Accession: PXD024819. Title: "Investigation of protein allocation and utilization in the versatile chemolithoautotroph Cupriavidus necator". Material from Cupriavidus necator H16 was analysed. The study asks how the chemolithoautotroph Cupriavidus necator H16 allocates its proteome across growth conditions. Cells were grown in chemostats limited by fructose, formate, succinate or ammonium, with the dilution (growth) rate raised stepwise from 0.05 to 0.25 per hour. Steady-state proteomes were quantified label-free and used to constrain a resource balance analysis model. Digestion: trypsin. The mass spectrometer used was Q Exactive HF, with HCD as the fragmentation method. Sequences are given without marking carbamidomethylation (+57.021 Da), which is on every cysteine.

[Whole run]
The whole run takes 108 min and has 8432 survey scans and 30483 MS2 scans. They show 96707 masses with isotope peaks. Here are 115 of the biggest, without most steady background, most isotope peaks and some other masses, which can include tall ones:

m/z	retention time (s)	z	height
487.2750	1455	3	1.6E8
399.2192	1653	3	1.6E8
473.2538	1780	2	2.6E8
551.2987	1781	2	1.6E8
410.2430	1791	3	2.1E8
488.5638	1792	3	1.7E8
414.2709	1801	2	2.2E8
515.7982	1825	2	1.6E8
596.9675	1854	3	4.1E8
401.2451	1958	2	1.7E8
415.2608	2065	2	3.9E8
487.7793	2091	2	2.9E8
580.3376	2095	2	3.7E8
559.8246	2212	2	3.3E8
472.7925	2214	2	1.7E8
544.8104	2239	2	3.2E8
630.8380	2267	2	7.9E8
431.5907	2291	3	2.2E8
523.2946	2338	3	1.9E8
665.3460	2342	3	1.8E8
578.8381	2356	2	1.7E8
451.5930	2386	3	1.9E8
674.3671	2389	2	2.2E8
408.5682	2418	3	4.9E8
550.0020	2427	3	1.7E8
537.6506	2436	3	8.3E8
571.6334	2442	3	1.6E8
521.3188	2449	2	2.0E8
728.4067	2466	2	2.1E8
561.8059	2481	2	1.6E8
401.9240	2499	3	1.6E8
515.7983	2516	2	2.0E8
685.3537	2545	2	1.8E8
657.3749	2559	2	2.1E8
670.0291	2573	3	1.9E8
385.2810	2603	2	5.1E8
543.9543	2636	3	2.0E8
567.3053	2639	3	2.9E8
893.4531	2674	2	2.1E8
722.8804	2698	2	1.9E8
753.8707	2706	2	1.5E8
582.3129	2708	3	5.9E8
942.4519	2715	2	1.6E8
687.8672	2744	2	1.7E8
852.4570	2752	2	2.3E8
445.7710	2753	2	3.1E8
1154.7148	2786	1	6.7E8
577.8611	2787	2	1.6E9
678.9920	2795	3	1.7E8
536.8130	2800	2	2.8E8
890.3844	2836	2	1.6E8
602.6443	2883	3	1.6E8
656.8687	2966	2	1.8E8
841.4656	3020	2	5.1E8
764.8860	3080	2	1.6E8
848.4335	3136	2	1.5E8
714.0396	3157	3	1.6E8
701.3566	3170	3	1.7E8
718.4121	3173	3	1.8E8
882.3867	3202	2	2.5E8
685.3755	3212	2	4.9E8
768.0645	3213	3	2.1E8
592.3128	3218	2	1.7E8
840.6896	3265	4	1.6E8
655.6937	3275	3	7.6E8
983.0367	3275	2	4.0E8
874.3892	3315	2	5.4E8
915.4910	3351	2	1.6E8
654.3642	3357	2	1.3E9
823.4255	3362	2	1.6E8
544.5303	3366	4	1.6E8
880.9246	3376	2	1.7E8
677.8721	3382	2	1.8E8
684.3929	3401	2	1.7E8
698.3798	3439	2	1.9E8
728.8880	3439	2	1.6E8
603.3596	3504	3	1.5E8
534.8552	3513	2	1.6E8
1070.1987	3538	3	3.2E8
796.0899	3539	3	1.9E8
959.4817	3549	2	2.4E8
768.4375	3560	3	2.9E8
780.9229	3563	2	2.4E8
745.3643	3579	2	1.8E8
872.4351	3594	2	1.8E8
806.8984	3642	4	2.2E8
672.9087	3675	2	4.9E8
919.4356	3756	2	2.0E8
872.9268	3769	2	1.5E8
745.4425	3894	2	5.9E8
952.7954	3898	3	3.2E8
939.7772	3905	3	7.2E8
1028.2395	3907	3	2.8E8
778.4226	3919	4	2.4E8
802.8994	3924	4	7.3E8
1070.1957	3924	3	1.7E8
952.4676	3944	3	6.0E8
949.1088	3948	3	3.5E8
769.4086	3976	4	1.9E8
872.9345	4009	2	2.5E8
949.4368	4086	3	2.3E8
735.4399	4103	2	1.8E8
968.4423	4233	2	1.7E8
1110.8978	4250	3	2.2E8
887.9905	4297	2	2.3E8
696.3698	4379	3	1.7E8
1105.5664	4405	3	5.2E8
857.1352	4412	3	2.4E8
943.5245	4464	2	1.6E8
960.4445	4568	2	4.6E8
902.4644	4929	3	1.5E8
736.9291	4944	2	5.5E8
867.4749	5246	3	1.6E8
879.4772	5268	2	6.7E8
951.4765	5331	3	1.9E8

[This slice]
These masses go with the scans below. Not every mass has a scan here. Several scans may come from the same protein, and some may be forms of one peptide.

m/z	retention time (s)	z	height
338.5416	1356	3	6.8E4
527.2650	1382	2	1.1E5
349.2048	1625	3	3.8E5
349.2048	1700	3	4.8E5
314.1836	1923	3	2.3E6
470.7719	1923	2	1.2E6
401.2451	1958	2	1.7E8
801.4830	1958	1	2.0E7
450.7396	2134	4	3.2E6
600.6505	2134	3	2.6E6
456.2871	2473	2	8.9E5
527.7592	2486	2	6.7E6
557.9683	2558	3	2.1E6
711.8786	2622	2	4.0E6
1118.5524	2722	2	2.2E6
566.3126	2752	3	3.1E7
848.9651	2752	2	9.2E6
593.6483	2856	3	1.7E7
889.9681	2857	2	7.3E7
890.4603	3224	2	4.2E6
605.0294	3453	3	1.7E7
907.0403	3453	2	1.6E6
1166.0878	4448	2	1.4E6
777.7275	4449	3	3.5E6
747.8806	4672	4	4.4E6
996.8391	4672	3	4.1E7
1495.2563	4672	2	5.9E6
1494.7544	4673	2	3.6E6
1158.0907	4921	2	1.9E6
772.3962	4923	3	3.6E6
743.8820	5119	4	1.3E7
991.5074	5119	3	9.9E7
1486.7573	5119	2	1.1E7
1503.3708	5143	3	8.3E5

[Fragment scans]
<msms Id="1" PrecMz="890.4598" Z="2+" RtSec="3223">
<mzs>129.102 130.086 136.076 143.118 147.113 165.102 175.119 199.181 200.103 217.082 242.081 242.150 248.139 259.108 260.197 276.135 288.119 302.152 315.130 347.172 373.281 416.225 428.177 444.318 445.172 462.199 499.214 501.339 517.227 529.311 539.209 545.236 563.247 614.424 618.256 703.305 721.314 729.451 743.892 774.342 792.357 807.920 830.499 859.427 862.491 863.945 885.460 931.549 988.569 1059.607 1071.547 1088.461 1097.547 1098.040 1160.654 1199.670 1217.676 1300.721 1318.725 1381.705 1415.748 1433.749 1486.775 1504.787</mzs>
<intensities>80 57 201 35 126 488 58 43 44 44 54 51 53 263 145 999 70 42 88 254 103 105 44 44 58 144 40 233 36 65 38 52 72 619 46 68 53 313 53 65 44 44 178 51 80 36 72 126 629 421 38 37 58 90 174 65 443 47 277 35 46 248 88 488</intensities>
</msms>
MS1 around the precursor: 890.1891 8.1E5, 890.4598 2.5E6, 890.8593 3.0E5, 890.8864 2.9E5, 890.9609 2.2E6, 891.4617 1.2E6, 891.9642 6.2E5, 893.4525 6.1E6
Peak assignments:
y1: 147.113
y2: 260.197
y3: 373.281
y4: 444.318
y5: 501.339
y6: 614.424
y7: 729.451
y8: 830.499
y9: 931.549
y10: 988.569
y11: 1059.607
y12: 1160.654
y13: 1217.676
y14: 1318.725
y15: 1433.749
y16: 1504.787
b2: 276.135
b3: 347.172
b4: 462.199
b5: 563.247
b7: 721.314
b8: 792.357
y1-H2O: 129.102
y1-NH3: 130.086
y13-H2O: 1199.670
y14-H2O: 1300.721
y15-H2O: 1415.748
y16-H2O: 1486.775
y16-H2O²⁺: 743.892
y17-H2O²⁺: 807.920
b2-NH3: 259.108
b4-NH3: 445.172
b5-H2O: 545.236
b7-H2O: 703.305
b8-H2O: 774.342
a2: 248.139
int QA: 200.103
int DT: 217.082
int LGA: 242.150
int ADT: 288.119
int QAD: 315.130
Leading candidate: FQADTGTAGTTN(+0.98)LGALLK (99%)
Source protein: 30S ribosomal protein S1 (rpsA, Q0KDH6)

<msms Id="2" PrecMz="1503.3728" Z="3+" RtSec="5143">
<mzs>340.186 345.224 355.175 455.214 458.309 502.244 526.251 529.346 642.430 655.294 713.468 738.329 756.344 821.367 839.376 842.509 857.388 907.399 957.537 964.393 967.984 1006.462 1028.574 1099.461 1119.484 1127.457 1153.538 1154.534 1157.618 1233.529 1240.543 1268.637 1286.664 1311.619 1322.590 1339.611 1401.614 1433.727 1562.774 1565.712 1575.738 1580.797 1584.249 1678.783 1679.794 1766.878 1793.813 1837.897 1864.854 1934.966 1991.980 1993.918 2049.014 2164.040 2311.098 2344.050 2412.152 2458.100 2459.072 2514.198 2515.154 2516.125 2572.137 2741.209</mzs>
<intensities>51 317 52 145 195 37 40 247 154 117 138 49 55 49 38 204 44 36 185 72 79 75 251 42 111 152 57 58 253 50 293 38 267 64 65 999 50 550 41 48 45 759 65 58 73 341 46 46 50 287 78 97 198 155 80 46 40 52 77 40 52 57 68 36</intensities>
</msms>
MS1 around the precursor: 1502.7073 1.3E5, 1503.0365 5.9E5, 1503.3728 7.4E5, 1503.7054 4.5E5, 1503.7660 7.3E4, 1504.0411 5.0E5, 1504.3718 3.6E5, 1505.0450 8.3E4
Peak assignments:
y3: 345.224
y4: 458.309
y5: 529.346
y6: 642.430
y7: 713.468
y8: 842.509
y9: 957.537
y10: 1028.574
y11: 1157.618
y12: 1286.664
y13: 1433.727
y14: 1580.797
y15: 1766.878
y16: 1837.897
y17: 1934.966
y17²⁺: 967.984
y18: 1991.980
y19: 2049.014
y20: 2164.040
y21: 2311.098
y22: 2412.152
y29²⁺: 1584.249
b7: 964.393
b8: 1127.457
b9: 1240.543
b10: 1339.611
b12: 1565.712
b13: 1678.783
b14: 1793.813
b15: 1864.854
b20: 2458.100
b22: 2572.137
y12-H2O: 1268.637
y14-H2O: 1562.774
y29-NH3²⁺: 1575.738
b10-NH3: 1322.590
a8: 1099.461
a10: 1311.619
int PEL: 340.186
int PAW: 355.175
int PELD: 455.214
int PAWF: 502.244
int PELDA: 526.251
int PELDAE: 655.294
b13+i: 1679.794
Leading candidate: WFDTNYHYLVPELDAETTFDGGPAWFFEEADEALALGLR picked at isotope +2 (99%)
Source protein: 5-methyltetrahydropteroyltriglutamate--homocysteine methyltransferase (metE, Q0K0V6)

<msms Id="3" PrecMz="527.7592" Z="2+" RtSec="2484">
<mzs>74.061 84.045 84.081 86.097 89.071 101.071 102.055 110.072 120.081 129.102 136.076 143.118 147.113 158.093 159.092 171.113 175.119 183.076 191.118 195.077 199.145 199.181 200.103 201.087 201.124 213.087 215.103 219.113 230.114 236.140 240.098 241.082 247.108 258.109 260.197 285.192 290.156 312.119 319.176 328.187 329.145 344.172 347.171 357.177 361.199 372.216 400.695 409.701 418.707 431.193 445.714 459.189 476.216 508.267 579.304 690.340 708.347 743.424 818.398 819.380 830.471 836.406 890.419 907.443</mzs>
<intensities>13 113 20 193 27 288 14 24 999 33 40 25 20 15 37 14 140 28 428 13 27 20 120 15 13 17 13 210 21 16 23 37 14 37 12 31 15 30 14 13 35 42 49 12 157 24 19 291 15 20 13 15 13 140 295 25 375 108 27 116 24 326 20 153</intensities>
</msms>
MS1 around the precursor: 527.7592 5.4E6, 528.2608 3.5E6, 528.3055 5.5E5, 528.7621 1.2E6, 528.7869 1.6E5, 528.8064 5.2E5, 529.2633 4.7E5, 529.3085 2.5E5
Peak assignments:
y1: 175.119
y2: 361.199
y3: 508.267
y4: 579.304
y4²⁺: 290.156
y5: 708.347
y6: 836.406
y6²⁺: 418.707
y7: 907.443
b2: 219.113
b3: 347.171
b4: 476.216
y1-NH3: 158.093
y2-NH3: 344.172
y5-H2O: 690.340
y6-H2O: 818.398
y6-NH3: 819.380
y6-H2O²⁺: 409.701
y7-NH3: 890.419
y7-NH3²⁺: 445.714
b4-NH3: 459.189
a2: 191.118
a3: 319.176
int EA-H2O: 183.076
int AQ: 200.103
int EA: 201.087
int QE-CO: 230.114
int QE-H2O: 240.098
int QE: 258.109
int AQE: 329.145
immonium E-H2O: 84.045
immonium Q: 101.071
immonium E: 102.055
immonium F: 120.081
immonium W: 159.092
Leading candidate: FAQEAFWR (99%)
Source protein: 5-methyltetrahydropteroyltriglutamate--homocysteine methyltransferase (metE, Q0K0V6)

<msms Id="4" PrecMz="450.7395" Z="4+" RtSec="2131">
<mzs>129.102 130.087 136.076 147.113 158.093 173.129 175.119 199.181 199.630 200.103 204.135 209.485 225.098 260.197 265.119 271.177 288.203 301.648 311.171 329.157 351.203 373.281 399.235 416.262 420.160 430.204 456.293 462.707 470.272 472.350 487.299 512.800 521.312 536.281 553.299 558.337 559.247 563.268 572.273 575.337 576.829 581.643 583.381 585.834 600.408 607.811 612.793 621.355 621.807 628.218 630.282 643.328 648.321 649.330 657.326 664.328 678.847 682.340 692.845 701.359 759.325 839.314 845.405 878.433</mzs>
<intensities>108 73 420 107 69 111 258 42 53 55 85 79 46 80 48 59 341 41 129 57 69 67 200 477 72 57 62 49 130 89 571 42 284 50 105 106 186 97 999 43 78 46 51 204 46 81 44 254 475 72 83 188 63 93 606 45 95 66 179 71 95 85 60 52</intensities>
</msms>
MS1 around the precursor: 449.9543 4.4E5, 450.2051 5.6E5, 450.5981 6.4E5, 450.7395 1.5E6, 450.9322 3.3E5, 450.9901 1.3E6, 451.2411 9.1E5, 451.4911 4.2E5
Peak assignments:
y1: 175.119
y2: 288.203
y3: 416.262
y4: 487.299
y5: 558.337
y9²⁺: 521.312
y10²⁺: 585.834
y11²⁺: 621.355
y15³⁺: 581.643
b3: 329.157
b4: 430.204
b5: 559.247
b6: 630.282
b7: 759.325
b10²⁺: 572.273
b11²⁺: 621.807
b12²⁺: 657.326
b13²⁺: 692.845
y1-NH3: 158.093
y2-NH3: 271.177
y3-NH3: 399.235
y4-NH3: 470.272
y9-NH3²⁺: 512.800
y10-H2O²⁺: 576.829
b10-H2O²⁺: 563.268
b12-H2O²⁺: 648.321
int AQ: 200.103
Leading candidate: GDRTEAELRDVAAQLR (99%)
Source protein: 5-methyltetrahydropteroyltriglutamate--homocysteine methyltransferase (metE, Q0K0V6)

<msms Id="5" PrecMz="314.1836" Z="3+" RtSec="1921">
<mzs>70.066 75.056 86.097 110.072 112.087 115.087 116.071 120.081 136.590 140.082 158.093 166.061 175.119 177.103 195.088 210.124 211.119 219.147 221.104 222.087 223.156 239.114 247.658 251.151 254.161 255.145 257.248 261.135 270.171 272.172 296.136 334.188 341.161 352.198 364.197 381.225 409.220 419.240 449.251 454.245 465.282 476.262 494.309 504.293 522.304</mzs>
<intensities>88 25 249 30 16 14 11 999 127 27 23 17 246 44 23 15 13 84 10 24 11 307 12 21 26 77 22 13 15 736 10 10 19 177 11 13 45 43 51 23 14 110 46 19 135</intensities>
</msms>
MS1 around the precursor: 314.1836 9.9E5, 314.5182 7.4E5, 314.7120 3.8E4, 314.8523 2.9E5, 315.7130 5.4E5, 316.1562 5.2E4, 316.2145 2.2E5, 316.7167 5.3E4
Peak assignments:
y1: 175.119
y2: 272.172
y2²⁺: 136.590
y3: 419.240
y3²⁺: 210.124
y4: 476.262
b2: 239.114
b3: 352.198
b4: 465.282
b5: 522.304
y1-NH3: 158.093
y2-H2O: 254.161
y2-NH3: 255.145
b2-H2O: 221.104
b3-H2O: 334.188
b5-H2O: 504.293
a2: 211.119
a5: 494.309
int HI-CO: 223.156
int HI: 251.151
immonium P: 70.066
immonium L/I: 86.097
immonium H: 110.072
immonium R-NH3: 112.087
immonium F: 120.081
Leading candidate: THILGFPR (99%)
Source protein: 5-methyltetrahydropteroyltriglutamate--homocysteine methyltransferase (metE, Q0K0V6)

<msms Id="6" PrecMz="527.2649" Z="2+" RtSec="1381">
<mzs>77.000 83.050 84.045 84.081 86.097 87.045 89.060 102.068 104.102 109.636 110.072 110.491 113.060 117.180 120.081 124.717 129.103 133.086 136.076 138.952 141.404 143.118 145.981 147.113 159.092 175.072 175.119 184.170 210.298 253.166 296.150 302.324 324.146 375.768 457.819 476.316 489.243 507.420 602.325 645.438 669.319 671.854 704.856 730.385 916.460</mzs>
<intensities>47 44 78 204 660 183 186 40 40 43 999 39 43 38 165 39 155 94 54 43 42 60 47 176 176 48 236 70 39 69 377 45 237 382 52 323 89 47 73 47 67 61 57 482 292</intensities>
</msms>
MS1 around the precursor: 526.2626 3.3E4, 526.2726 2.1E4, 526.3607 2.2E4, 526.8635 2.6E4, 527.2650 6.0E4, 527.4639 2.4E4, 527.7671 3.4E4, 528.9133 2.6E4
Peak assignments:
y1: 175.119
y4: 489.243
y5: 602.325
y6: 730.385
y7: 916.460
b2: 324.146
a2: 296.150
immonium Q-NH3: 84.045
immonium L/I: 86.097
immonium H: 110.072
immonium W: 159.092
Leading candidate: HWQLQADR (99%)
Source protein: 5-methyltetrahydropteroyltriglutamate--homocysteine methyltransferase (metE, Q0K0V6)

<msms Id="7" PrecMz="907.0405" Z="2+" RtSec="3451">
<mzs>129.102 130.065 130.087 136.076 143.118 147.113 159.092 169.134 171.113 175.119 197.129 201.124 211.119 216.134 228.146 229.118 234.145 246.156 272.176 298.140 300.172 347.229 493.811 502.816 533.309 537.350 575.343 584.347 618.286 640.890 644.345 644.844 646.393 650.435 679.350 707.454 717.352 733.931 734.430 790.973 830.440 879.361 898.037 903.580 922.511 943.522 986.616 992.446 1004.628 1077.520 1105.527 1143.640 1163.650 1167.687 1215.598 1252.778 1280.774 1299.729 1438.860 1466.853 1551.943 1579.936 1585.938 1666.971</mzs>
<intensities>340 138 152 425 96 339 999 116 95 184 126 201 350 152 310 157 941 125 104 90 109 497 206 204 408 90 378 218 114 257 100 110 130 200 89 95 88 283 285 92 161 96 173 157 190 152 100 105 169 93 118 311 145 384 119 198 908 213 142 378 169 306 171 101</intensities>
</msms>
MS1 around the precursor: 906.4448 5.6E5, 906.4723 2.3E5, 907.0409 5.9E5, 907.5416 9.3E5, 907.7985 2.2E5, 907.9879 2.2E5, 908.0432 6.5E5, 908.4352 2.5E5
Peak assignments:
y1: 147.113
y2: 234.145
y3: 347.229
y4: 533.309
y5: 646.393
y10: 1163.650
y14: 1585.938
b2: 228.146
b5: 537.350
b6: 650.435
b7: 707.454
b9: 903.580
b10: 1004.628
b10²⁺: 502.816
b11: 1167.687
b11²⁺: 584.347
b12: 1280.774
b12²⁺: 640.890
b13: 1466.853
b13²⁺: 733.931
b14: 1579.936
b15: 1666.971
y1-H2O: 129.102
y1-NH3: 130.087
y2-H2O: 216.134
b2-NH3: 211.119
b10-H2O: 986.616
b10-H2O²⁺: 493.811
b11-H2O²⁺: 575.343
a12: 1252.778
a13: 1438.860
a14: 1551.943
precursor-H2O²⁺: 898.037
int IG-CO: 143.118
int PV-CO: 169.134
int IG: 171.113
int PV: 197.129
int VT: 201.124
int LW-CO: 272.176
int LW: 300.172
immonium Y: 136.076
immonium W: 159.092
b13²⁺+i: 734.430
Leading candidate: ARPVLIGPVTYLWLSK (99%)
Source protein: 5-methyltetrahydropteroyltriglutamate--homocysteine methyltransferase (metE, Q0K0V6)

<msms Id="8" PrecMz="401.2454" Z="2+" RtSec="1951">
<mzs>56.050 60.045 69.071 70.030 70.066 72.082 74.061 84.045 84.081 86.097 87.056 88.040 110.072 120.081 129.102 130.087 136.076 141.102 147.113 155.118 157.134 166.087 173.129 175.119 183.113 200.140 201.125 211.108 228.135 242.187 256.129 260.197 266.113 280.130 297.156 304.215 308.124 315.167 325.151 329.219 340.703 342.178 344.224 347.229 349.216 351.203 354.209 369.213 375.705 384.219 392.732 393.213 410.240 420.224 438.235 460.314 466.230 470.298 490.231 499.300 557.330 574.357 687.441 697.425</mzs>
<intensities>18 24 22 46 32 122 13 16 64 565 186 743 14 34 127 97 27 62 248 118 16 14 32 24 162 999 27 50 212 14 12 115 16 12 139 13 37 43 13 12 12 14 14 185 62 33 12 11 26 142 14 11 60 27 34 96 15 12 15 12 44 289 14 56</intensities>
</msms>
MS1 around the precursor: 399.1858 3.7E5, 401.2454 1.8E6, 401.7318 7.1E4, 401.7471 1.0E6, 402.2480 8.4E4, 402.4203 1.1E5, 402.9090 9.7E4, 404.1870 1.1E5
Peak assignments:
y1: 147.113
y2: 260.197
y3: 347.229
y4: 460.314
y5: 574.357
y6: 687.441
y6²⁺: 344.224
b2: 228.135
b3: 342.178
y1-H2O: 129.102
y1-NH3: 130.087
y2-H2O: 242.187
y3-H2O: 329.219
y5-NH3: 557.330
b2-NH3: 211.108
b3-NH3: 325.151
b4-NH3: 438.235
a1: 87.056
a2: 200.140
precursor-NH3²⁺: 392.732
int LS-CO: 173.129
int LS-H2O: 183.113
int LS: 201.125
int NLS-H2O: 297.156
int NLS: 315.167
immonium S: 60.045
immonium K-NH3: 84.081
immonium L/I: 86.097
Leading candidate: NINLSIK (99%)
Source protein: 30S ribosomal protein S1 (rpsA, Q0KDH6)

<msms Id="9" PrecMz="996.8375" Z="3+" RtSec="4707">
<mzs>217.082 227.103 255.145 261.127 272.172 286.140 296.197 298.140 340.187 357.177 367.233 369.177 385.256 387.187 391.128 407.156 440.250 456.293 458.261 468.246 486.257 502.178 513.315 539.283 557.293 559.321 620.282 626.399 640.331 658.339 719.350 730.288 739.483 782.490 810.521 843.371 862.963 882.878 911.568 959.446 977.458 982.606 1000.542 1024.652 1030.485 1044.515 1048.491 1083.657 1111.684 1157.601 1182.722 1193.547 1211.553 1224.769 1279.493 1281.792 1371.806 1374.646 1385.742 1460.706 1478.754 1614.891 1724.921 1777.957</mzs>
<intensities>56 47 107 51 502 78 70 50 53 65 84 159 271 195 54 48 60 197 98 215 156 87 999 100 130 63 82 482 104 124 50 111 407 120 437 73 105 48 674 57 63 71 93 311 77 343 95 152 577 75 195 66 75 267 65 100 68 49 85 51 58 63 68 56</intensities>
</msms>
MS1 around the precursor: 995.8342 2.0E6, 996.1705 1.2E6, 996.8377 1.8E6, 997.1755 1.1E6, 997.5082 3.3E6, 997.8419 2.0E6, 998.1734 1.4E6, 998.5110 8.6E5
Peak assignments:
y2: 272.172
y3: 385.256
y4: 456.293
y5: 513.315
y6: 626.399
y7: 739.483
y8: 810.521
y9: 911.568
y10: 1024.652
y11: 1111.684
y12: 1224.769
y13: 1371.806
y15: 1614.891
y16: 1777.957
b3: 286.140
b4: 387.187
b5: 486.257
b6: 557.293
b7: 658.339
b10: 977.458
b11: 1048.491
b12: 1211.553
y2-NH3: 255.145
b4-H2O: 369.177
b5-H2O: 468.246
b6-H2O: 539.283
b7-H2O: 640.331
b10-H2O: 959.446
b11-H2O: 1030.485
b12-H2O: 1193.547
a5: 458.261
int DT: 217.082
int M(+15.99)L: 261.127
int DQM(+15.99): 391.128
int YDQ: 407.156
Leading candidate: GLDTVATGDFAYYDQM(+15.99)LSLTALLGALPR (99%)
Source protein: 5-methyltetrahydropteroyltriglutamate--homocysteine methyltransferase (metE, Q0K0V6)

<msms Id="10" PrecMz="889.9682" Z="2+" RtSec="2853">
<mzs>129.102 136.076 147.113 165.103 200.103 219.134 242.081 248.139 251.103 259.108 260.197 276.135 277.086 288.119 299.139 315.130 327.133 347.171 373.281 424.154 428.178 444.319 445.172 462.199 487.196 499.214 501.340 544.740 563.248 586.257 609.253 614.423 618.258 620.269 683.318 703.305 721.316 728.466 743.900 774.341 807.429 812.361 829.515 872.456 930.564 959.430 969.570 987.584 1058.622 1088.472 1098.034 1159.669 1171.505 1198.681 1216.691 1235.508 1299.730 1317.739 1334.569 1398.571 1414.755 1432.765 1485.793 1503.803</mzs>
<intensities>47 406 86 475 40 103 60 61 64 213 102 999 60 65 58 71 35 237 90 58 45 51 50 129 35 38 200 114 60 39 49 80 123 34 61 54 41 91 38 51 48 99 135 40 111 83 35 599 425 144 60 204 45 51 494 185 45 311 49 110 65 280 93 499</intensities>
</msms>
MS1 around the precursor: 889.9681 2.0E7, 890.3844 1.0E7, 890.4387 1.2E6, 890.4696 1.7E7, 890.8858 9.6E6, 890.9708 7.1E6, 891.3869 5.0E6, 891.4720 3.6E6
Relative to scan 1, this peptide measures about 0.98 Da lighter. Shared peaks include scan 1's b5, b7, y1, y2, y3, y4, y5 and y6. Shifted by that mass: scan 1's y7 to 728.466, y8 to 829.515, y9 to 930.564, y10 to 987.584, y11 to 1058.622.
Peak assignments:
y1: 147.113
y2: 260.197
y3: 373.281
y4: 444.319
y5: 501.340
y6: 614.423
y7: 728.466
y8: 829.515
y9: 930.564
y10: 987.584
y11: 1058.622
y12: 1159.669
y13: 1216.691
y14: 1317.739
y15: 1432.765
y16: 1503.803
b2: 276.135
b3: 347.171
b4: 462.199
b5: 563.248
b6: 620.269
b7: 721.316
y1-H2O: 129.102
y10-H2O: 969.570
y13-H2O: 1198.681
y14-H2O: 1299.730
y15-H2O: 1414.755
y16-H2O: 1485.793
y17-H2O²⁺: 807.429
b2-NH3: 259.108
b4-NH3: 445.172
b7-H2O: 703.305
b8-H2O: 774.341
a2: 248.139
int QA: 200.103
int ADT: 288.119
int QAD: 315.130
Leading candidate: FQADTGTAGTTNLGALLK (99%)
Source protein: 30S ribosomal protein S1 (rpsA, Q0KDH6)
Likely co-fragmented peptide: M(+15.99)TTHPVEFEM(+15.99)YYSL/2 at m/z 890.38, with y2 219.134, b4 487.196, b6 683.318, b7 812.361, b8 959.430, b9 1088.472, b10 1235.508, b11 1398.571

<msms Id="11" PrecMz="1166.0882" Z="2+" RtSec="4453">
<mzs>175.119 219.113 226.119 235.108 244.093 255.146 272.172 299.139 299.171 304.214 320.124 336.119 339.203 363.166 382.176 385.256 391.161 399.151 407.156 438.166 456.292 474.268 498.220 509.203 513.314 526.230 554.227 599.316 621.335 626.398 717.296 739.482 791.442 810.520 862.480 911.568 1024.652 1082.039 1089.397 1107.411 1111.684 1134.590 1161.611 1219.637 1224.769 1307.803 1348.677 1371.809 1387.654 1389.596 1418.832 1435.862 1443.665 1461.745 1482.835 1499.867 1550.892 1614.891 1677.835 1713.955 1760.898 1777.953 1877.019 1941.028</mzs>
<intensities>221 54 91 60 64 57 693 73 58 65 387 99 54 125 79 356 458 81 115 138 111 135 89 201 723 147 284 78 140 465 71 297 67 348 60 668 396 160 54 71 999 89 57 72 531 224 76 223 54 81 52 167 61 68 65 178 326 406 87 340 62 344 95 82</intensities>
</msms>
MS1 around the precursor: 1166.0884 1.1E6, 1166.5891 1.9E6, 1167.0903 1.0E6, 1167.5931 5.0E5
Relative to scan 9, the neutral mass is about 657.33 Da lighter. Recurring here: scan 9's y8, y9, y10, y11, y12, y13, y15 and y16. Shifted by that mass: scan 9's b10 to 320.124 (b3 here), b11 to 391.161 (b4 here), b12 to 554.227 (b5 here).
Peak assignments:
y1: 175.119
y2: 272.172
y3: 385.256
y4: 456.292
y5: 513.314
y6: 626.398
y7: 739.482
y8: 810.520
y9: 911.568
y10: 1024.652
y11: 1111.684
y12: 1224.769
y13: 1371.809
y14: 1499.867
y15: 1614.891
y16: 1777.953
y17: 1941.028
b3: 320.124
b4: 391.161
b5: 554.227
b9: 1107.411
y2-NH3: 255.146
y13-CH4SO: 1307.803
y14-CH4SO: 1435.862
y14-NH3: 1482.835
y15-CH4SO: 1550.892
y16-CH4SO: 1713.955
y17-CH4SO: 1877.019
b9-H2O: 1089.397
a4: 363.166
a5: 526.230
int FA: 219.113
int AY: 235.108
int DQ: 244.093
int GALP: 339.203
int FAY: 382.176
int YDQ: 407.156
Leading candidate: GDFAYYDQM(+15.99)LSLTALLGALPR (99%)
Source protein: 5-methyltetrahydropteroyltriglutamate--homocysteine methyltransferase (metE, Q0K0V6)

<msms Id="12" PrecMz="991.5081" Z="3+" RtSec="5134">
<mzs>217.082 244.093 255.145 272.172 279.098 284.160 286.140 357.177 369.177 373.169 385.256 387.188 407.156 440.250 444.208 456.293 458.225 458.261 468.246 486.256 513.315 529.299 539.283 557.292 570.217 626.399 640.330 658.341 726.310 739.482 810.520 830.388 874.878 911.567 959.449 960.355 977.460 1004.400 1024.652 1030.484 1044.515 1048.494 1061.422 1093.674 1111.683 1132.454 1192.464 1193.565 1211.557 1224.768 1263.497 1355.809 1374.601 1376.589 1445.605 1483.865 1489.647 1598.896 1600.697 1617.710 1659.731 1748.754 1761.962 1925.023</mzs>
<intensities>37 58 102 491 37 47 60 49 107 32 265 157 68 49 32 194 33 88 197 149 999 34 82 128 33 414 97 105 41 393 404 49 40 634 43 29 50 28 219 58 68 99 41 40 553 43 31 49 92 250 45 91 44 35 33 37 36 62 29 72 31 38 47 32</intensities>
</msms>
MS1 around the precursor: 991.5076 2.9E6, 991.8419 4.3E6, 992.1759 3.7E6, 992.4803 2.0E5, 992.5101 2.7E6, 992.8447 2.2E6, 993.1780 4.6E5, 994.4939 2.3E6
Against scan 9, this peptide measures about 15.99 Da lighter. Shared peaks include scan 9's y5, y6, y7, y8, y9, y10, y11 and y12. Shifted by that mass: that scan's y13 to 1355.809, y15 to 1598.896, y16 to 1761.962.
Peak assignments:
y2: 272.172
y3: 385.256
y4: 456.293
y5: 513.315
y6: 626.399
y7: 739.482
y8: 810.520
y9: 911.567
y10: 1024.652
y11: 1111.683
y12: 1224.768
y13: 1355.809
y14: 1483.865
y15: 1598.896
y16: 1761.962
y17: 1925.023
b3: 286.140
b4: 387.188
b5: 486.256
b6: 557.292
b7: 658.341
b9: 830.388
b10: 977.460
b11: 1048.494
b12: 1211.557
b14: 1489.647
b15: 1617.710
b16: 1748.754
y2-NH3: 255.145
y11-H2O: 1093.674
b4-H2O: 369.177
b5-H2O: 468.246
b6-H2O: 539.283
b7-H2O: 640.330
b10-H2O: 959.449
b11-H2O: 1030.484
a5: 458.261
a6: 529.299
int DT: 217.082
int DQ: 244.093
int YD: 279.098
int YDQ: 407.156
int YYDQ: 570.217
Leading candidate: GLDTVATGDFAYYDQMLSLTALLGALPR (99%)
Source protein: 5-methyltetrahydropteroyltriglutamate--homocysteine methyltransferase (metE, Q0K0V6)

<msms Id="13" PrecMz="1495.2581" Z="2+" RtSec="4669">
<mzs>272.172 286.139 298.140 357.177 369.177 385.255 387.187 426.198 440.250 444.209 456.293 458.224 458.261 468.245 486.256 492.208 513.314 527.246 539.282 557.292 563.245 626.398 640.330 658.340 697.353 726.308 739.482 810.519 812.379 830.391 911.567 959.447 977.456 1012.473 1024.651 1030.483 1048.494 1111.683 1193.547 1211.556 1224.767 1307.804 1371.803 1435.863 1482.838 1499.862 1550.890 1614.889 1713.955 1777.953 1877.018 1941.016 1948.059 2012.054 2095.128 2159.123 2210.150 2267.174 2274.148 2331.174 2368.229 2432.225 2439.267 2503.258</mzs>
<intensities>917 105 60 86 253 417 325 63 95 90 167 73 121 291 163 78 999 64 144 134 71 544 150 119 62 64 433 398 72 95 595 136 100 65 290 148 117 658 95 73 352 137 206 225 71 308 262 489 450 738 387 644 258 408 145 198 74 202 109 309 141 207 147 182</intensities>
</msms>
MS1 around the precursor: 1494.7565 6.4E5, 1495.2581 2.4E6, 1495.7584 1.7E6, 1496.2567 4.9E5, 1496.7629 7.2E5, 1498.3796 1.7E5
Peak assignments:
y2: 272.172
y3: 385.255
y4: 456.293
y5: 513.314
y6: 626.398
y7: 739.482
y8: 810.519
y9: 911.567
y10: 1024.651
y11: 1111.683
y12: 1224.767
y13: 1371.803
y14: 1499.862
y15: 1614.889
y16: 1777.953
y17: 1941.016
y18: 2012.054
y19: 2159.123
y20: 2274.148
y21: 2331.174
y22: 2432.225
y23: 2503.258
b3: 286.139
b4: 387.187
b5: 486.256
b6: 557.292
b7: 658.340
b9: 830.391
b10: 977.456
b11: 1048.494
b12: 1211.556
y13-CH4SO: 1307.804
y14-CH4SO: 1435.863
y14-NH3: 1482.838
y15-CH4SO: 1550.890
y16-CH4SO: 1713.955
y17-CH4SO: 1877.018
y18-CH4SO: 1948.059
y19-CH4SO: 2095.128
y20-CH4SO: 2210.150
y21-CH4SO: 2267.174
y22-CH4SO: 2368.229
y23-CH4SO: 2439.267
b4-H2O: 369.177
b5-H2O: 468.245
b6-H2O: 539.282
b7-H2O: 640.330
b8-H2O: 697.353
b9-H2O: 812.379
b10-H2O: 959.447
b11-H2O: 1030.483
b12-H2O: 1193.547
a5: 458.261
Leading candidate: GLDTVATGDFAYYDQM(+15.99)LSLTALLGALPR picked at isotope +1 (99%)
Source protein: 5-methyltetrahydropteroyltriglutamate--homocysteine methyltransferase (metE, Q0K0V6)

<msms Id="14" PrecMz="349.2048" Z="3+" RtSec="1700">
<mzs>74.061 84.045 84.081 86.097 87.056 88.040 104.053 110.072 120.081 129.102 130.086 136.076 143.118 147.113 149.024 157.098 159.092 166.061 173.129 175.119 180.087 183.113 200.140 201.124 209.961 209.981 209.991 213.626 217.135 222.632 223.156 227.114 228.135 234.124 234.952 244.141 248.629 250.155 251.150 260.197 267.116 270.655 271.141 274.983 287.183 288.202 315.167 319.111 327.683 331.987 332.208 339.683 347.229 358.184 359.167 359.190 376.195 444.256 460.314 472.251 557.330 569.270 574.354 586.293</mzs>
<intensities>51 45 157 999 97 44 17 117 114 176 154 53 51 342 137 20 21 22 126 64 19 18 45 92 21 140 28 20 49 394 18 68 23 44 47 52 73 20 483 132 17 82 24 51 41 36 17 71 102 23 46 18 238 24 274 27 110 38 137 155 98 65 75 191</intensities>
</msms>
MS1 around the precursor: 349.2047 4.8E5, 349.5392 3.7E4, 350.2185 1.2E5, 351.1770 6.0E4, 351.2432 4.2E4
Against scan 8, this peptide measures about 244.12 Da heavier. Recurring here: that scan's y1, y2, y3, y4 and y5. Moved by the same mass: scan 8's b2 to 472.251 (b4 here), b3 to 586.293 (b5 here).
Peak assignments:
y1: 147.113
y1²⁺: 74.061
y2: 260.197
y3: 347.229
y4: 460.314
y5: 574.354
b2: 244.141
b3: 359.167
b3²⁺: 180.087
b4: 472.251
b5: 586.293
y1-H2O: 129.102
y1-NH3: 130.086
y5-NH3: 557.330
b2-NH3: 227.114
b5-NH3: 569.270
a4: 444.256
int LS-CO: 173.129
int LS-H2O: 183.113
int IN-CO: 200.140
int LS: 201.124
int IN: 228.135
int NLS: 315.167
immonium K-NH3: 84.081
immonium L/I: 86.097
immonium N: 87.056
Leading candidate: SRN(+0.98)INLSIK (99%)
Source protein: 30S ribosomal protein S1 (rpsA, Q0KDH6)

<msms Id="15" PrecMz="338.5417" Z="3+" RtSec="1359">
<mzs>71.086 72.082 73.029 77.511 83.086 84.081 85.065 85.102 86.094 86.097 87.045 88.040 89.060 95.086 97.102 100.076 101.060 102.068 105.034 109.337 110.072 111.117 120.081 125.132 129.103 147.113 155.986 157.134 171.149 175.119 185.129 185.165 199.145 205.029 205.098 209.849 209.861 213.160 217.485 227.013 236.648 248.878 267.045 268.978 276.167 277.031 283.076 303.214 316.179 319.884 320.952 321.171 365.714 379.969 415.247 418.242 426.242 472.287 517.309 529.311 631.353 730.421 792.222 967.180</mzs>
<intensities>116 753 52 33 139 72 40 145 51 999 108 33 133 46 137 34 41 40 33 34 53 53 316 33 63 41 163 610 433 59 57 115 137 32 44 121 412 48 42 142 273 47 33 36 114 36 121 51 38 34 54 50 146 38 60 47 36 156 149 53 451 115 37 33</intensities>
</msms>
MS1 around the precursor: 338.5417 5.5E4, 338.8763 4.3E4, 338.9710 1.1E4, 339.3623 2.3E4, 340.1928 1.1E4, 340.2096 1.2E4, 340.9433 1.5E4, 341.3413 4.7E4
Peak assignments:
y1: 147.113
y2: 303.214
y3: 418.242
y4: 517.309
y5: 631.353
y5²⁺: 316.179
y6: 730.421
y6²⁺: 365.714
y7²⁺: 415.247
b2: 185.129
y1-H2O: 129.103
a2: 157.134
int VV-CO: 171.149
int LV-CO: 185.165
int VV: 199.145
int LV: 213.160
immonium V: 72.082
immonium K-NH3: 84.081
immonium L/I: 86.097
immonium D: 88.040
Leading candidate: ALVVNVDRK (99%)
Source protein: 30S ribosomal protein S1 (rpsA, Q0KDH6)

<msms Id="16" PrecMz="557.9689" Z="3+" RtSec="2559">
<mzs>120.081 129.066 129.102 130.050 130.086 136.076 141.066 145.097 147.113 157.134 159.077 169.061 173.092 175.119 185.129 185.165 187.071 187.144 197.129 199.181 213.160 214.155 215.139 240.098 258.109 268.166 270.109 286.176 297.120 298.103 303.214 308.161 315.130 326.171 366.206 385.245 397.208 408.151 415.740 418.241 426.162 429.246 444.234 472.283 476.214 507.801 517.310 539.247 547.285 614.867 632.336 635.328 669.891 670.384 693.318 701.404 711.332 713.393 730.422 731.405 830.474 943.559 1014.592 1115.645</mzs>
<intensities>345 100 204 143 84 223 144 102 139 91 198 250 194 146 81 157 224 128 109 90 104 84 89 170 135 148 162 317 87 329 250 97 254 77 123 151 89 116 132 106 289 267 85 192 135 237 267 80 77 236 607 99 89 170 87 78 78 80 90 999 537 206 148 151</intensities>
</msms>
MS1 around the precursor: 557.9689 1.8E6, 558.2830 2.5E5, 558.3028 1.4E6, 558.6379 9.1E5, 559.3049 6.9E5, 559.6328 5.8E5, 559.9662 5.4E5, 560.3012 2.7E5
Relative to scan 15, the neutral mass is about 658.28 Da heavier. Recurring here: scan 15's y1, y2, y3 and y4.
Peak assignments:
y1: 147.113
y2: 303.214
y3: 418.241
y4: 517.310
y5: 632.336
y6: 731.405
y6²⁺: 366.206
y7: 830.474
y7²⁺: 415.740
y8: 943.559
y8²⁺: 472.283
y9: 1014.592
y9²⁺: 507.801
y10: 1115.645
y11²⁺: 614.867
b2: 187.071
y1-H2O: 129.102
y1-NH3: 130.086
y5-NH3²⁺: 308.161
y6-H2O: 713.393
y12-H2O²⁺: 669.891
y12-NH3²⁺: 670.384
b2-H2O: 169.061
b3-H2O: 298.103
b4-H2O: 426.162
b5-H2O: 539.247
b7-H2O: 711.332
a2: 159.077
int TA-CO: 145.097
int AL-CO: 157.134
int TA: 173.092
int AL: 185.129
int LV-CO: 185.165
int IT-CO: 187.144
int IT-H2O: 197.129
int LV: 213.160
int IT: 215.139
int EQ-H2O: 240.098
int EQ: 258.109
int ITA-H2O: 268.166
int ITA: 286.176
int GEQ-H2O: 297.120
int GEQ: 315.130
int TALV: 385.245
Leading candidate: EGEQITALVVN(+0.98)VDRK (99%)
Source protein: 30S ribosomal protein S1 (rpsA, Q0KDH6)

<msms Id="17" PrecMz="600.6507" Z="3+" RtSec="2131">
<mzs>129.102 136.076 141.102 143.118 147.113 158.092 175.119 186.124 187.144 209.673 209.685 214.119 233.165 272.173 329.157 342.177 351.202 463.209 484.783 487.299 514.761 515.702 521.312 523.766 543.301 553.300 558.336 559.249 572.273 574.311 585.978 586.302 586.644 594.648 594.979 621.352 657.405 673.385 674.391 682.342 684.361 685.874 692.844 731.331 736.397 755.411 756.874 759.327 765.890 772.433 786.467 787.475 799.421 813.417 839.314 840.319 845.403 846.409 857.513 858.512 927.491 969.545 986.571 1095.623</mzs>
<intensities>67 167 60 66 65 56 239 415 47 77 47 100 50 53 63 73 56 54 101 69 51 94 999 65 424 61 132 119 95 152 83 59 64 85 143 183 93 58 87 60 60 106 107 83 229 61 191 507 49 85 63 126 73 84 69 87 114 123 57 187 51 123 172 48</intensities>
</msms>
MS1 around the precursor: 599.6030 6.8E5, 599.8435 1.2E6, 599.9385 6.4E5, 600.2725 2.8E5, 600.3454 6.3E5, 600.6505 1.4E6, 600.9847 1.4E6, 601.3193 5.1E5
The same neutral mass as scan 4, at another charge and at about the same time. Recurring here: scan 4's b7, b10²⁺, b13²⁺, y1, y4, y5, y9²⁺ and y11²⁺.
Peak assignments:
y1: 175.119
y4: 487.299
y5: 558.336
y6: 657.405
y7: 772.433
y9²⁺: 521.312
y11²⁺: 621.352
y12²⁺: 685.874
y13²⁺: 736.397
y14³⁺: 543.301
b3: 329.157
b5: 559.249
b7: 759.327
b9²⁺: 514.761
b10²⁺: 572.273
b13²⁺: 692.844
b14²⁺: 756.874
b15²⁺: 813.417
y1-NH3: 158.092
y7-NH3: 755.411
a7: 731.331
precursor-H2O³⁺: 594.648
precursor-NH3³⁺: 594.979
Leading candidate: GDRTEAELRDVAAQLR (99%)
Source protein: 5-methyltetrahydropteroyltriglutamate--homocysteine methyltransferase (metE, Q0K0V6)
Likely co-fragmented peptide: NVQALVENLAK/2 at m/z 599.84, with y1 147.113, b2 214.119, b3 342.177, y6 673.385, y7 786.467, y8 857.513

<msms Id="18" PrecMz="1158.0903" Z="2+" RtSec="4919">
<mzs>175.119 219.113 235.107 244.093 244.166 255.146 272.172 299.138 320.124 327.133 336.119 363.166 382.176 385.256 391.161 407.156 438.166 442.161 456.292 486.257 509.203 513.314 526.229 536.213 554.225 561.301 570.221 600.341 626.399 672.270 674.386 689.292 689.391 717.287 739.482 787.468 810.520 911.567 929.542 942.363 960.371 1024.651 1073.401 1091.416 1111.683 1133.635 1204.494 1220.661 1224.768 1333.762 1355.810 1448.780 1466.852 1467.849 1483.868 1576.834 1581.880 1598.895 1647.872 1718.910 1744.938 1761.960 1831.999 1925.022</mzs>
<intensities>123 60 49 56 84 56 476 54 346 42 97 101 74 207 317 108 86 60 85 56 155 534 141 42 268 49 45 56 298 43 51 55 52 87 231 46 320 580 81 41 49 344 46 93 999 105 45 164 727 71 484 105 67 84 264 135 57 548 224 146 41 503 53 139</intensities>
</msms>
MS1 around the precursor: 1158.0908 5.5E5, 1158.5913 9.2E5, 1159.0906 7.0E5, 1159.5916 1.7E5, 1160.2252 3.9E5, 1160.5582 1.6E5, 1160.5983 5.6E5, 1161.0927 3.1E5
Compared with scan 11, the neutral mass is about 16.00 Da lighter. Recurring here: scan 11's y5, y6, y7, y8, y9, y10, y11 and y12. Moved by the same mass: that scan's b9 to 1091.416, y13 to 1355.810, y14 to 1483.868, y15 to 1598.895, y16 to 1761.960.
Peak assignments:
y1: 175.119
y2: 272.172
y3: 385.256
y4: 456.292
y5: 513.314
y6: 626.399
y7: 739.482
y8: 810.520
y9: 911.567
y10: 1024.651
y11: 1111.683
y12: 1224.768
y13: 1355.810
y14: 1483.868
y15: 1598.895
y16: 1761.960
y17: 1925.022
b3: 320.124
b4: 391.161
b5: 554.225
b6: 717.287
b8: 960.371
b9: 1091.416
b10: 1204.494
y2-NH3: 255.146
y14-NH3: 1466.852
y15-NH3: 1581.880
y16-NH3: 1744.938
b5-H2O: 536.213
b8-H2O: 942.363
b9-H2O: 1073.401
a4: 363.166
a5: 526.229
a6: 689.292
int FA: 219.113
int AY: 235.107
int DQ: 244.093
int YY-CO: 299.138
int YY: 327.133
int FAY: 382.176
int YDQ: 407.156
int YYD: 442.161
int YYDQ: 570.221
y14-NH3+i: 1467.849
Leading candidate: GDFAYYDQMLSLTALLGALPR (99%)
Source protein: 5-methyltetrahydropteroyltriglutamate--homocysteine methyltransferase (metE, Q0K0V6)

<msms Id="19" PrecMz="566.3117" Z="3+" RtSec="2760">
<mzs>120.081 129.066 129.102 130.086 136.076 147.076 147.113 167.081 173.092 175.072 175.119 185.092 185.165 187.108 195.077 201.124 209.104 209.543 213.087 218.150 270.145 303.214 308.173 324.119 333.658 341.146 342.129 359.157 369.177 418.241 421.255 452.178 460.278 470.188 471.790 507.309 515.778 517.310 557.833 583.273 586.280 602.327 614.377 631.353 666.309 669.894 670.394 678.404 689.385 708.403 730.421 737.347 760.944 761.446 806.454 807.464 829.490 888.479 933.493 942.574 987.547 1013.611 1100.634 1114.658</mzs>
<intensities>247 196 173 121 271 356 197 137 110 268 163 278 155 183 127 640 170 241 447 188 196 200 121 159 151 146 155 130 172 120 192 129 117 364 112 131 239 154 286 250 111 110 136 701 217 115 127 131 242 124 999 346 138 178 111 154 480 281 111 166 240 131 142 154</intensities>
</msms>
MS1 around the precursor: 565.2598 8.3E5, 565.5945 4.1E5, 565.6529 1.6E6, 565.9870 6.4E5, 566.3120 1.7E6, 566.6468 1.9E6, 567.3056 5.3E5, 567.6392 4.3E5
Relative to scan 16, the neutral mass is about 25.03 Da heavier. The peaks in common include that scan's y1, y2, y3 and y4.
Peak assignments:
y1: 147.113
y2: 303.214
y3: 418.241
y4: 517.310
y5: 631.353
y6: 730.421
y7: 829.490
y8: 942.574
y8²⁺: 471.790
y9: 1013.611
y9²⁺: 507.309
y10: 1114.658
y10²⁺: 557.833
y11²⁺: 614.377
y12²⁺: 678.404
b2: 213.087
b3: 342.129
b4: 470.188
b5: 583.273
y1-H2O: 129.102
y1-NH3: 130.086
y12-NH3²⁺: 669.894
b2-H2O: 195.077
b3-H2O: 324.119
b4-H2O: 452.178
b6-H2O: 666.309
b7-H2O: 737.347
a2: 185.092
int TA: 173.092
y12-NH3²⁺+i: 670.394
Leading candidate: (+26.02)-EGEQITALVVNVDRK (90%)
Source protein: 30S ribosomal protein S1 (rpsA, Q0KDH6)

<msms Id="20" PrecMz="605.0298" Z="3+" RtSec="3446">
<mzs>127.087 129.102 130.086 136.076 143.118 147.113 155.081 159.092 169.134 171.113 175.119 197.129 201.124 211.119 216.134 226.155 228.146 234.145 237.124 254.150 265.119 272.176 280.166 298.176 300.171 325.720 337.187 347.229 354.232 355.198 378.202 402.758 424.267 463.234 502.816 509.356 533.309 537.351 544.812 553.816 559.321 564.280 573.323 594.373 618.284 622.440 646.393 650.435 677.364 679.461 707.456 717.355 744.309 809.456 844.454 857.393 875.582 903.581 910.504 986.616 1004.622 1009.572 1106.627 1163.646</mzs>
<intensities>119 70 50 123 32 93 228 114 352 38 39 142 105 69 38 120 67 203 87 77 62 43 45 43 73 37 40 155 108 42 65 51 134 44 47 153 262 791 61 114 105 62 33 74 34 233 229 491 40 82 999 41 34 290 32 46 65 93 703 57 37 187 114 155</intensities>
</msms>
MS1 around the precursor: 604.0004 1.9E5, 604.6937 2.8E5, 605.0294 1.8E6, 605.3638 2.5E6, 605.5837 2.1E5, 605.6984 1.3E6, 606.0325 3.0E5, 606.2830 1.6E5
Same neutral mass as scan 7, in a different charge state and at about the same time. The peaks in common include that scan's b10, b10²⁺, y1, y2, y3, y4, y5 and y10.
Peak assignments:
y1: 147.113
y2: 234.145
y3: 347.229
y4: 533.309
y5: 646.393
y6: 809.456
y7: 910.504
y8: 1009.572
y9: 1106.627
y9²⁺: 553.816
y10: 1163.646
b2: 228.146
b4: 424.267
b5: 537.351
b6: 650.435
b6²⁺: 325.720
b7: 707.456
b7²⁺: 354.232
b8²⁺: 402.758
b9: 903.581
b10: 1004.622
b10²⁺: 502.816
y1-H2O: 129.102
y1-NH3: 130.086
y2-H2O: 216.134
y9-H2O²⁺: 544.812
y10-H2O²⁺: 573.323
b2-NH3: 211.119
b10-H2O: 986.616
a5: 509.356
a6: 622.440
a7: 679.461
a9: 875.582
int GP-CO: 127.087
int IG-CO: 143.118
int GP: 155.081
int PV-CO: 169.134
int IG: 171.113
int PV: 197.129
int VT: 201.124
int TY-CO: 237.124
int GPV: 254.150
int TY: 265.119
int LW-CO: 272.176
int PVT-H2O: 280.166
int PVT: 298.176
int LW: 300.171
int GPVT: 355.198
int TYL: 378.202
int YLW: 463.234
int TYLW: 564.280
immonium Y: 136.076
immonium W: 159.092
Leading candidate: ARPVLIGPVTYLWLSK (99%)
Source protein: 5-methyltetrahydropteroyltriglutamate--homocysteine methyltransferase (metE, Q0K0V6)

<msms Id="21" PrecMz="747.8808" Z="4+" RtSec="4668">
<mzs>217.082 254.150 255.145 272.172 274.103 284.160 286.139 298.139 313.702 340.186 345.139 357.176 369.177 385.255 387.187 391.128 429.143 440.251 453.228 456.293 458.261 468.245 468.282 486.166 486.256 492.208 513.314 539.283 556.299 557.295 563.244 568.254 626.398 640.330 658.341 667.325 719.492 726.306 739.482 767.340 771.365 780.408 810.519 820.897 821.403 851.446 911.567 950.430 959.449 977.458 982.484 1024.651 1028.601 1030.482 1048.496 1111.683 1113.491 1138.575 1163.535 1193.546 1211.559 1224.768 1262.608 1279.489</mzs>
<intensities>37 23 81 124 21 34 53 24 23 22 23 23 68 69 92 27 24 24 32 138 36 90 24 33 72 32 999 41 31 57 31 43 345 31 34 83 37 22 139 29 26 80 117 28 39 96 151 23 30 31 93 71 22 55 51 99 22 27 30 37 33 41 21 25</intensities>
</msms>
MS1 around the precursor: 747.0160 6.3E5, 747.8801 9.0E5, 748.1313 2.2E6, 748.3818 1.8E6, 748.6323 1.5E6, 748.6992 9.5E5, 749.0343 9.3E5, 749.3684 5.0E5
The same neutral mass as scan 9, at another charge. The peaks in common include that scan's y5, y6, y7, y8, y9, y10, y11 and y12.
Peak assignments:
y2: 272.172
y3: 385.255
y4: 456.293
y5: 513.314
y6: 626.398
y6²⁺: 313.702
y7: 739.482
y8: 810.519
y9: 911.567
y10: 1024.651
y11: 1111.683
y12: 1224.768
b3: 286.139
b4: 387.187
b5: 486.256
b6: 557.295
b7: 658.341
b10: 977.458
b11: 1048.496
b12: 1211.559
y2-NH3: 255.145
b4-H2O: 369.177
b5-H2O: 468.245
b6-H2O: 539.283
b7-H2O: 640.330
b10-H2O: 959.449
b11-H2O: 1030.482
b12-H2O: 1193.546
a5: 458.261
int DT: 217.082
int TGD: 274.103
int ATGD: 345.139
int DQM(+15.99): 391.128
Leading candidate: GLDTVATGDFAYYDQM(+15.99)LSLTALLGALPR (99%)
Source protein: 5-methyltetrahydropteroyltriglutamate--homocysteine methyltransferase (metE, Q0K0V6)

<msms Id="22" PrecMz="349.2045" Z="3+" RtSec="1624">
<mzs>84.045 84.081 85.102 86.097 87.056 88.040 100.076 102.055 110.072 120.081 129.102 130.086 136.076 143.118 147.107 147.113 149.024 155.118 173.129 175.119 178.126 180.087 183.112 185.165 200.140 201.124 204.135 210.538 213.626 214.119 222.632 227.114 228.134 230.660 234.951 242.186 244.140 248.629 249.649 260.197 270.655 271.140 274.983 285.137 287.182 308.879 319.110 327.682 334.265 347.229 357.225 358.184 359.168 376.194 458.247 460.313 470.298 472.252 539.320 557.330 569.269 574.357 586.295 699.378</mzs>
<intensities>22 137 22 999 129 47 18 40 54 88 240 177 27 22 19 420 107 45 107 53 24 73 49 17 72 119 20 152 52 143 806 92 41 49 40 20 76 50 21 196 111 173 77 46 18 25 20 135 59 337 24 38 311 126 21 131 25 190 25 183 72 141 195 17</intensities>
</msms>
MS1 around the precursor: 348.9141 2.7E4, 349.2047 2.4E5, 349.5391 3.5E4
Same precursor as scan 14. The peaks in common include that scan's b3²⁺, b4, b5, y1, y2, y3, y4 and y5.
Peak assignments:
y1: 147.113
y2: 260.197
y3: 347.229
y4: 460.313
y4²⁺: 230.660
y5: 574.357
b2: 244.140
b3: 359.168
b3²⁺: 180.087
b4: 472.252
b5: 586.295
b6: 699.378
y1-H2O: 129.102
y1-NH3: 130.086
y2-H2O: 242.186
y5-NH3: 557.330
b2-NH3: 227.114
b5-NH3: 569.269
b5-NH3²⁺: 285.137
int LS-CO: 173.129
int LS-H2O: 183.112
int IN-CO: 200.140
int LS: 201.124
int IN: 228.134
immonium K-NH3: 84.081
immonium L/I: 86.097
immonium N: 87.056
Leading candidate: SRN(+0.98)INLSIK (98%)
Source protein: 30S ribosomal protein S1 (rpsA, Q0KDH6)

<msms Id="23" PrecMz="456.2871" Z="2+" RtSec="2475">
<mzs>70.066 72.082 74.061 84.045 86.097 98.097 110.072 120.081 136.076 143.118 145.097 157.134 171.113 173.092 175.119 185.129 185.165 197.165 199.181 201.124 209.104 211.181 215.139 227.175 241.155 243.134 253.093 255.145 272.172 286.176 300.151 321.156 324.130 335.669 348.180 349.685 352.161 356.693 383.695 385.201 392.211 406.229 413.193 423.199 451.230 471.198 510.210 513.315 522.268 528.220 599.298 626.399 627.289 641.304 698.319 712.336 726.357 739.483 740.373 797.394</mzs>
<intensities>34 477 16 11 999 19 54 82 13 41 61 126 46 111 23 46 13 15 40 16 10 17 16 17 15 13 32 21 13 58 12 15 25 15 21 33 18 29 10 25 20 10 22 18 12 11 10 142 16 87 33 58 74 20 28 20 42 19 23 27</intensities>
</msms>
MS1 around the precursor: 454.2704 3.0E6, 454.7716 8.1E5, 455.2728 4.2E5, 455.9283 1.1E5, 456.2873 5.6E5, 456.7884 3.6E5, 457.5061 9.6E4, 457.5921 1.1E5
Relative to scan 18, this peptide measures about 1403.61 Da lighter. Recurring here: scan 18's y1, y2, y5, y6 and y7.
Peak assignments:
y1: 175.119
y2: 272.172
y5: 513.315
y6: 626.399
y7: 739.483
b2: 173.092
b3: 286.176
y2-NH3: 255.145
a1: 74.061
a2: 145.097
int LG-CO: 143.118
int AL-CO: 157.134
int LG: 171.113
int AL: 185.129
int LL-CO: 199.181
int LL: 227.175
immonium P: 70.066
immonium L/I: 86.097
Leading candidate: TALLGALPR (98%)
Source protein: 5-methyltetrahydropteroyltriglutamate--homocysteine methyltransferase (metE, Q0K0V6)

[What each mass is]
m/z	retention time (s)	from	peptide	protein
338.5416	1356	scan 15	ALVVNVDRK	rpsA
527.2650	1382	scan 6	HWQLQADR	metE
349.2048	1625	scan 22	SRN(+0.98)INLSIK	rpsA
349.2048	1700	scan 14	SRN(+0.98)INLSIK	rpsA
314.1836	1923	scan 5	THILGFPR	metE
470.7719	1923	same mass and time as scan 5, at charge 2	THILGFPR	metE
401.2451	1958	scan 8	NINLSIK	rpsA
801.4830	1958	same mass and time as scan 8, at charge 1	NINLSIK	rpsA
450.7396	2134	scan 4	GDRTEAELRDVAAQLR	metE
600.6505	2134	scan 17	GDRTEAELRDVAAQLR	metE
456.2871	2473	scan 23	TALLGALPR	metE
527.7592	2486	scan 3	FAQEAFWR	metE
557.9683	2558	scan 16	EGEQITALVVN(+0.98)VDRK	rpsA
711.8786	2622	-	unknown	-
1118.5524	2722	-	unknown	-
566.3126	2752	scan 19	(+26.02)-EGEQITALVVNVDRK	rpsA
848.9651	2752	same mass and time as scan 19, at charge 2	(+26.02)-EGEQITALVVNVDRK	rpsA
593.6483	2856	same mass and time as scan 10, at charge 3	FQADTGTAGTTNLGALLK	rpsA
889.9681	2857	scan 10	FQADTGTAGTTNLGALLK	rpsA
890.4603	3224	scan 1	FQADTGTAGTTN(+0.98)LGALLK	rpsA
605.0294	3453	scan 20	ARPVLIGPVTYLWLSK	metE
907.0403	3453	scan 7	ARPVLIGPVTYLWLSK	metE
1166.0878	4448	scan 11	GDFAYYDQM(+15.99)LSLTALLGALPR	metE
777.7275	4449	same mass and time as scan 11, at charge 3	GDFAYYDQM(+15.99)LSLTALLGALPR	metE
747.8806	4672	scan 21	GLDTVATGDFAYYDQM(+15.99)LSLTALLGALPR	metE
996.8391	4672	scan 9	GLDTVATGDFAYYDQM(+15.99)LSLTALLGALPR	metE
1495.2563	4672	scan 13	GLDTVATGDFAYYDQM(+15.99)LSLTALLGALPR picked at isotope +1	metE
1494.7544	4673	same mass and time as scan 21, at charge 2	GLDTVATGDFAYYDQM(+15.99)LSLTALLGALPR	metE
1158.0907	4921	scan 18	GDFAYYDQMLSLTALLGALPR	metE
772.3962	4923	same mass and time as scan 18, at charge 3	GDFAYYDQMLSLTALLGALPR	metE
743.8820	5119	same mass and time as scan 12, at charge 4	GLDTVATGDFAYYDQMLSLTALLGALPR	metE
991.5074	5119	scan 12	GLDTVATGDFAYYDQMLSLTALLGALPR	metE
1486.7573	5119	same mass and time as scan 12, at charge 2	GLDTVATGDFAYYDQMLSLTALLGALPR	metE
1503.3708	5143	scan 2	WFDTNYHYLVPELDAETTFDGGPAWFFEEADEALALGLR picked at isotope +2	metE

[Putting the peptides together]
- Scans 1, 8, 10, 14, 15, 16, 19 and 22: 5 peptides of 30S ribosomal protein S1 (rpsA, Q0KDH6). These scans cover residues 502-525 and 539-556 of its 564 residues.
- Scans 2, 3, 4, 5, 6, 7, 9, 11, 12, 13, 17, 18, 20, 21 and 23: 9 peptides of 5-methyltetrahydropteroyltriglutamate--homocysteine methyltransferase (metE, Q0K0V6). These scans cover residues 4-11, 20-43, 46-81 and 113-167 of its 792 residues.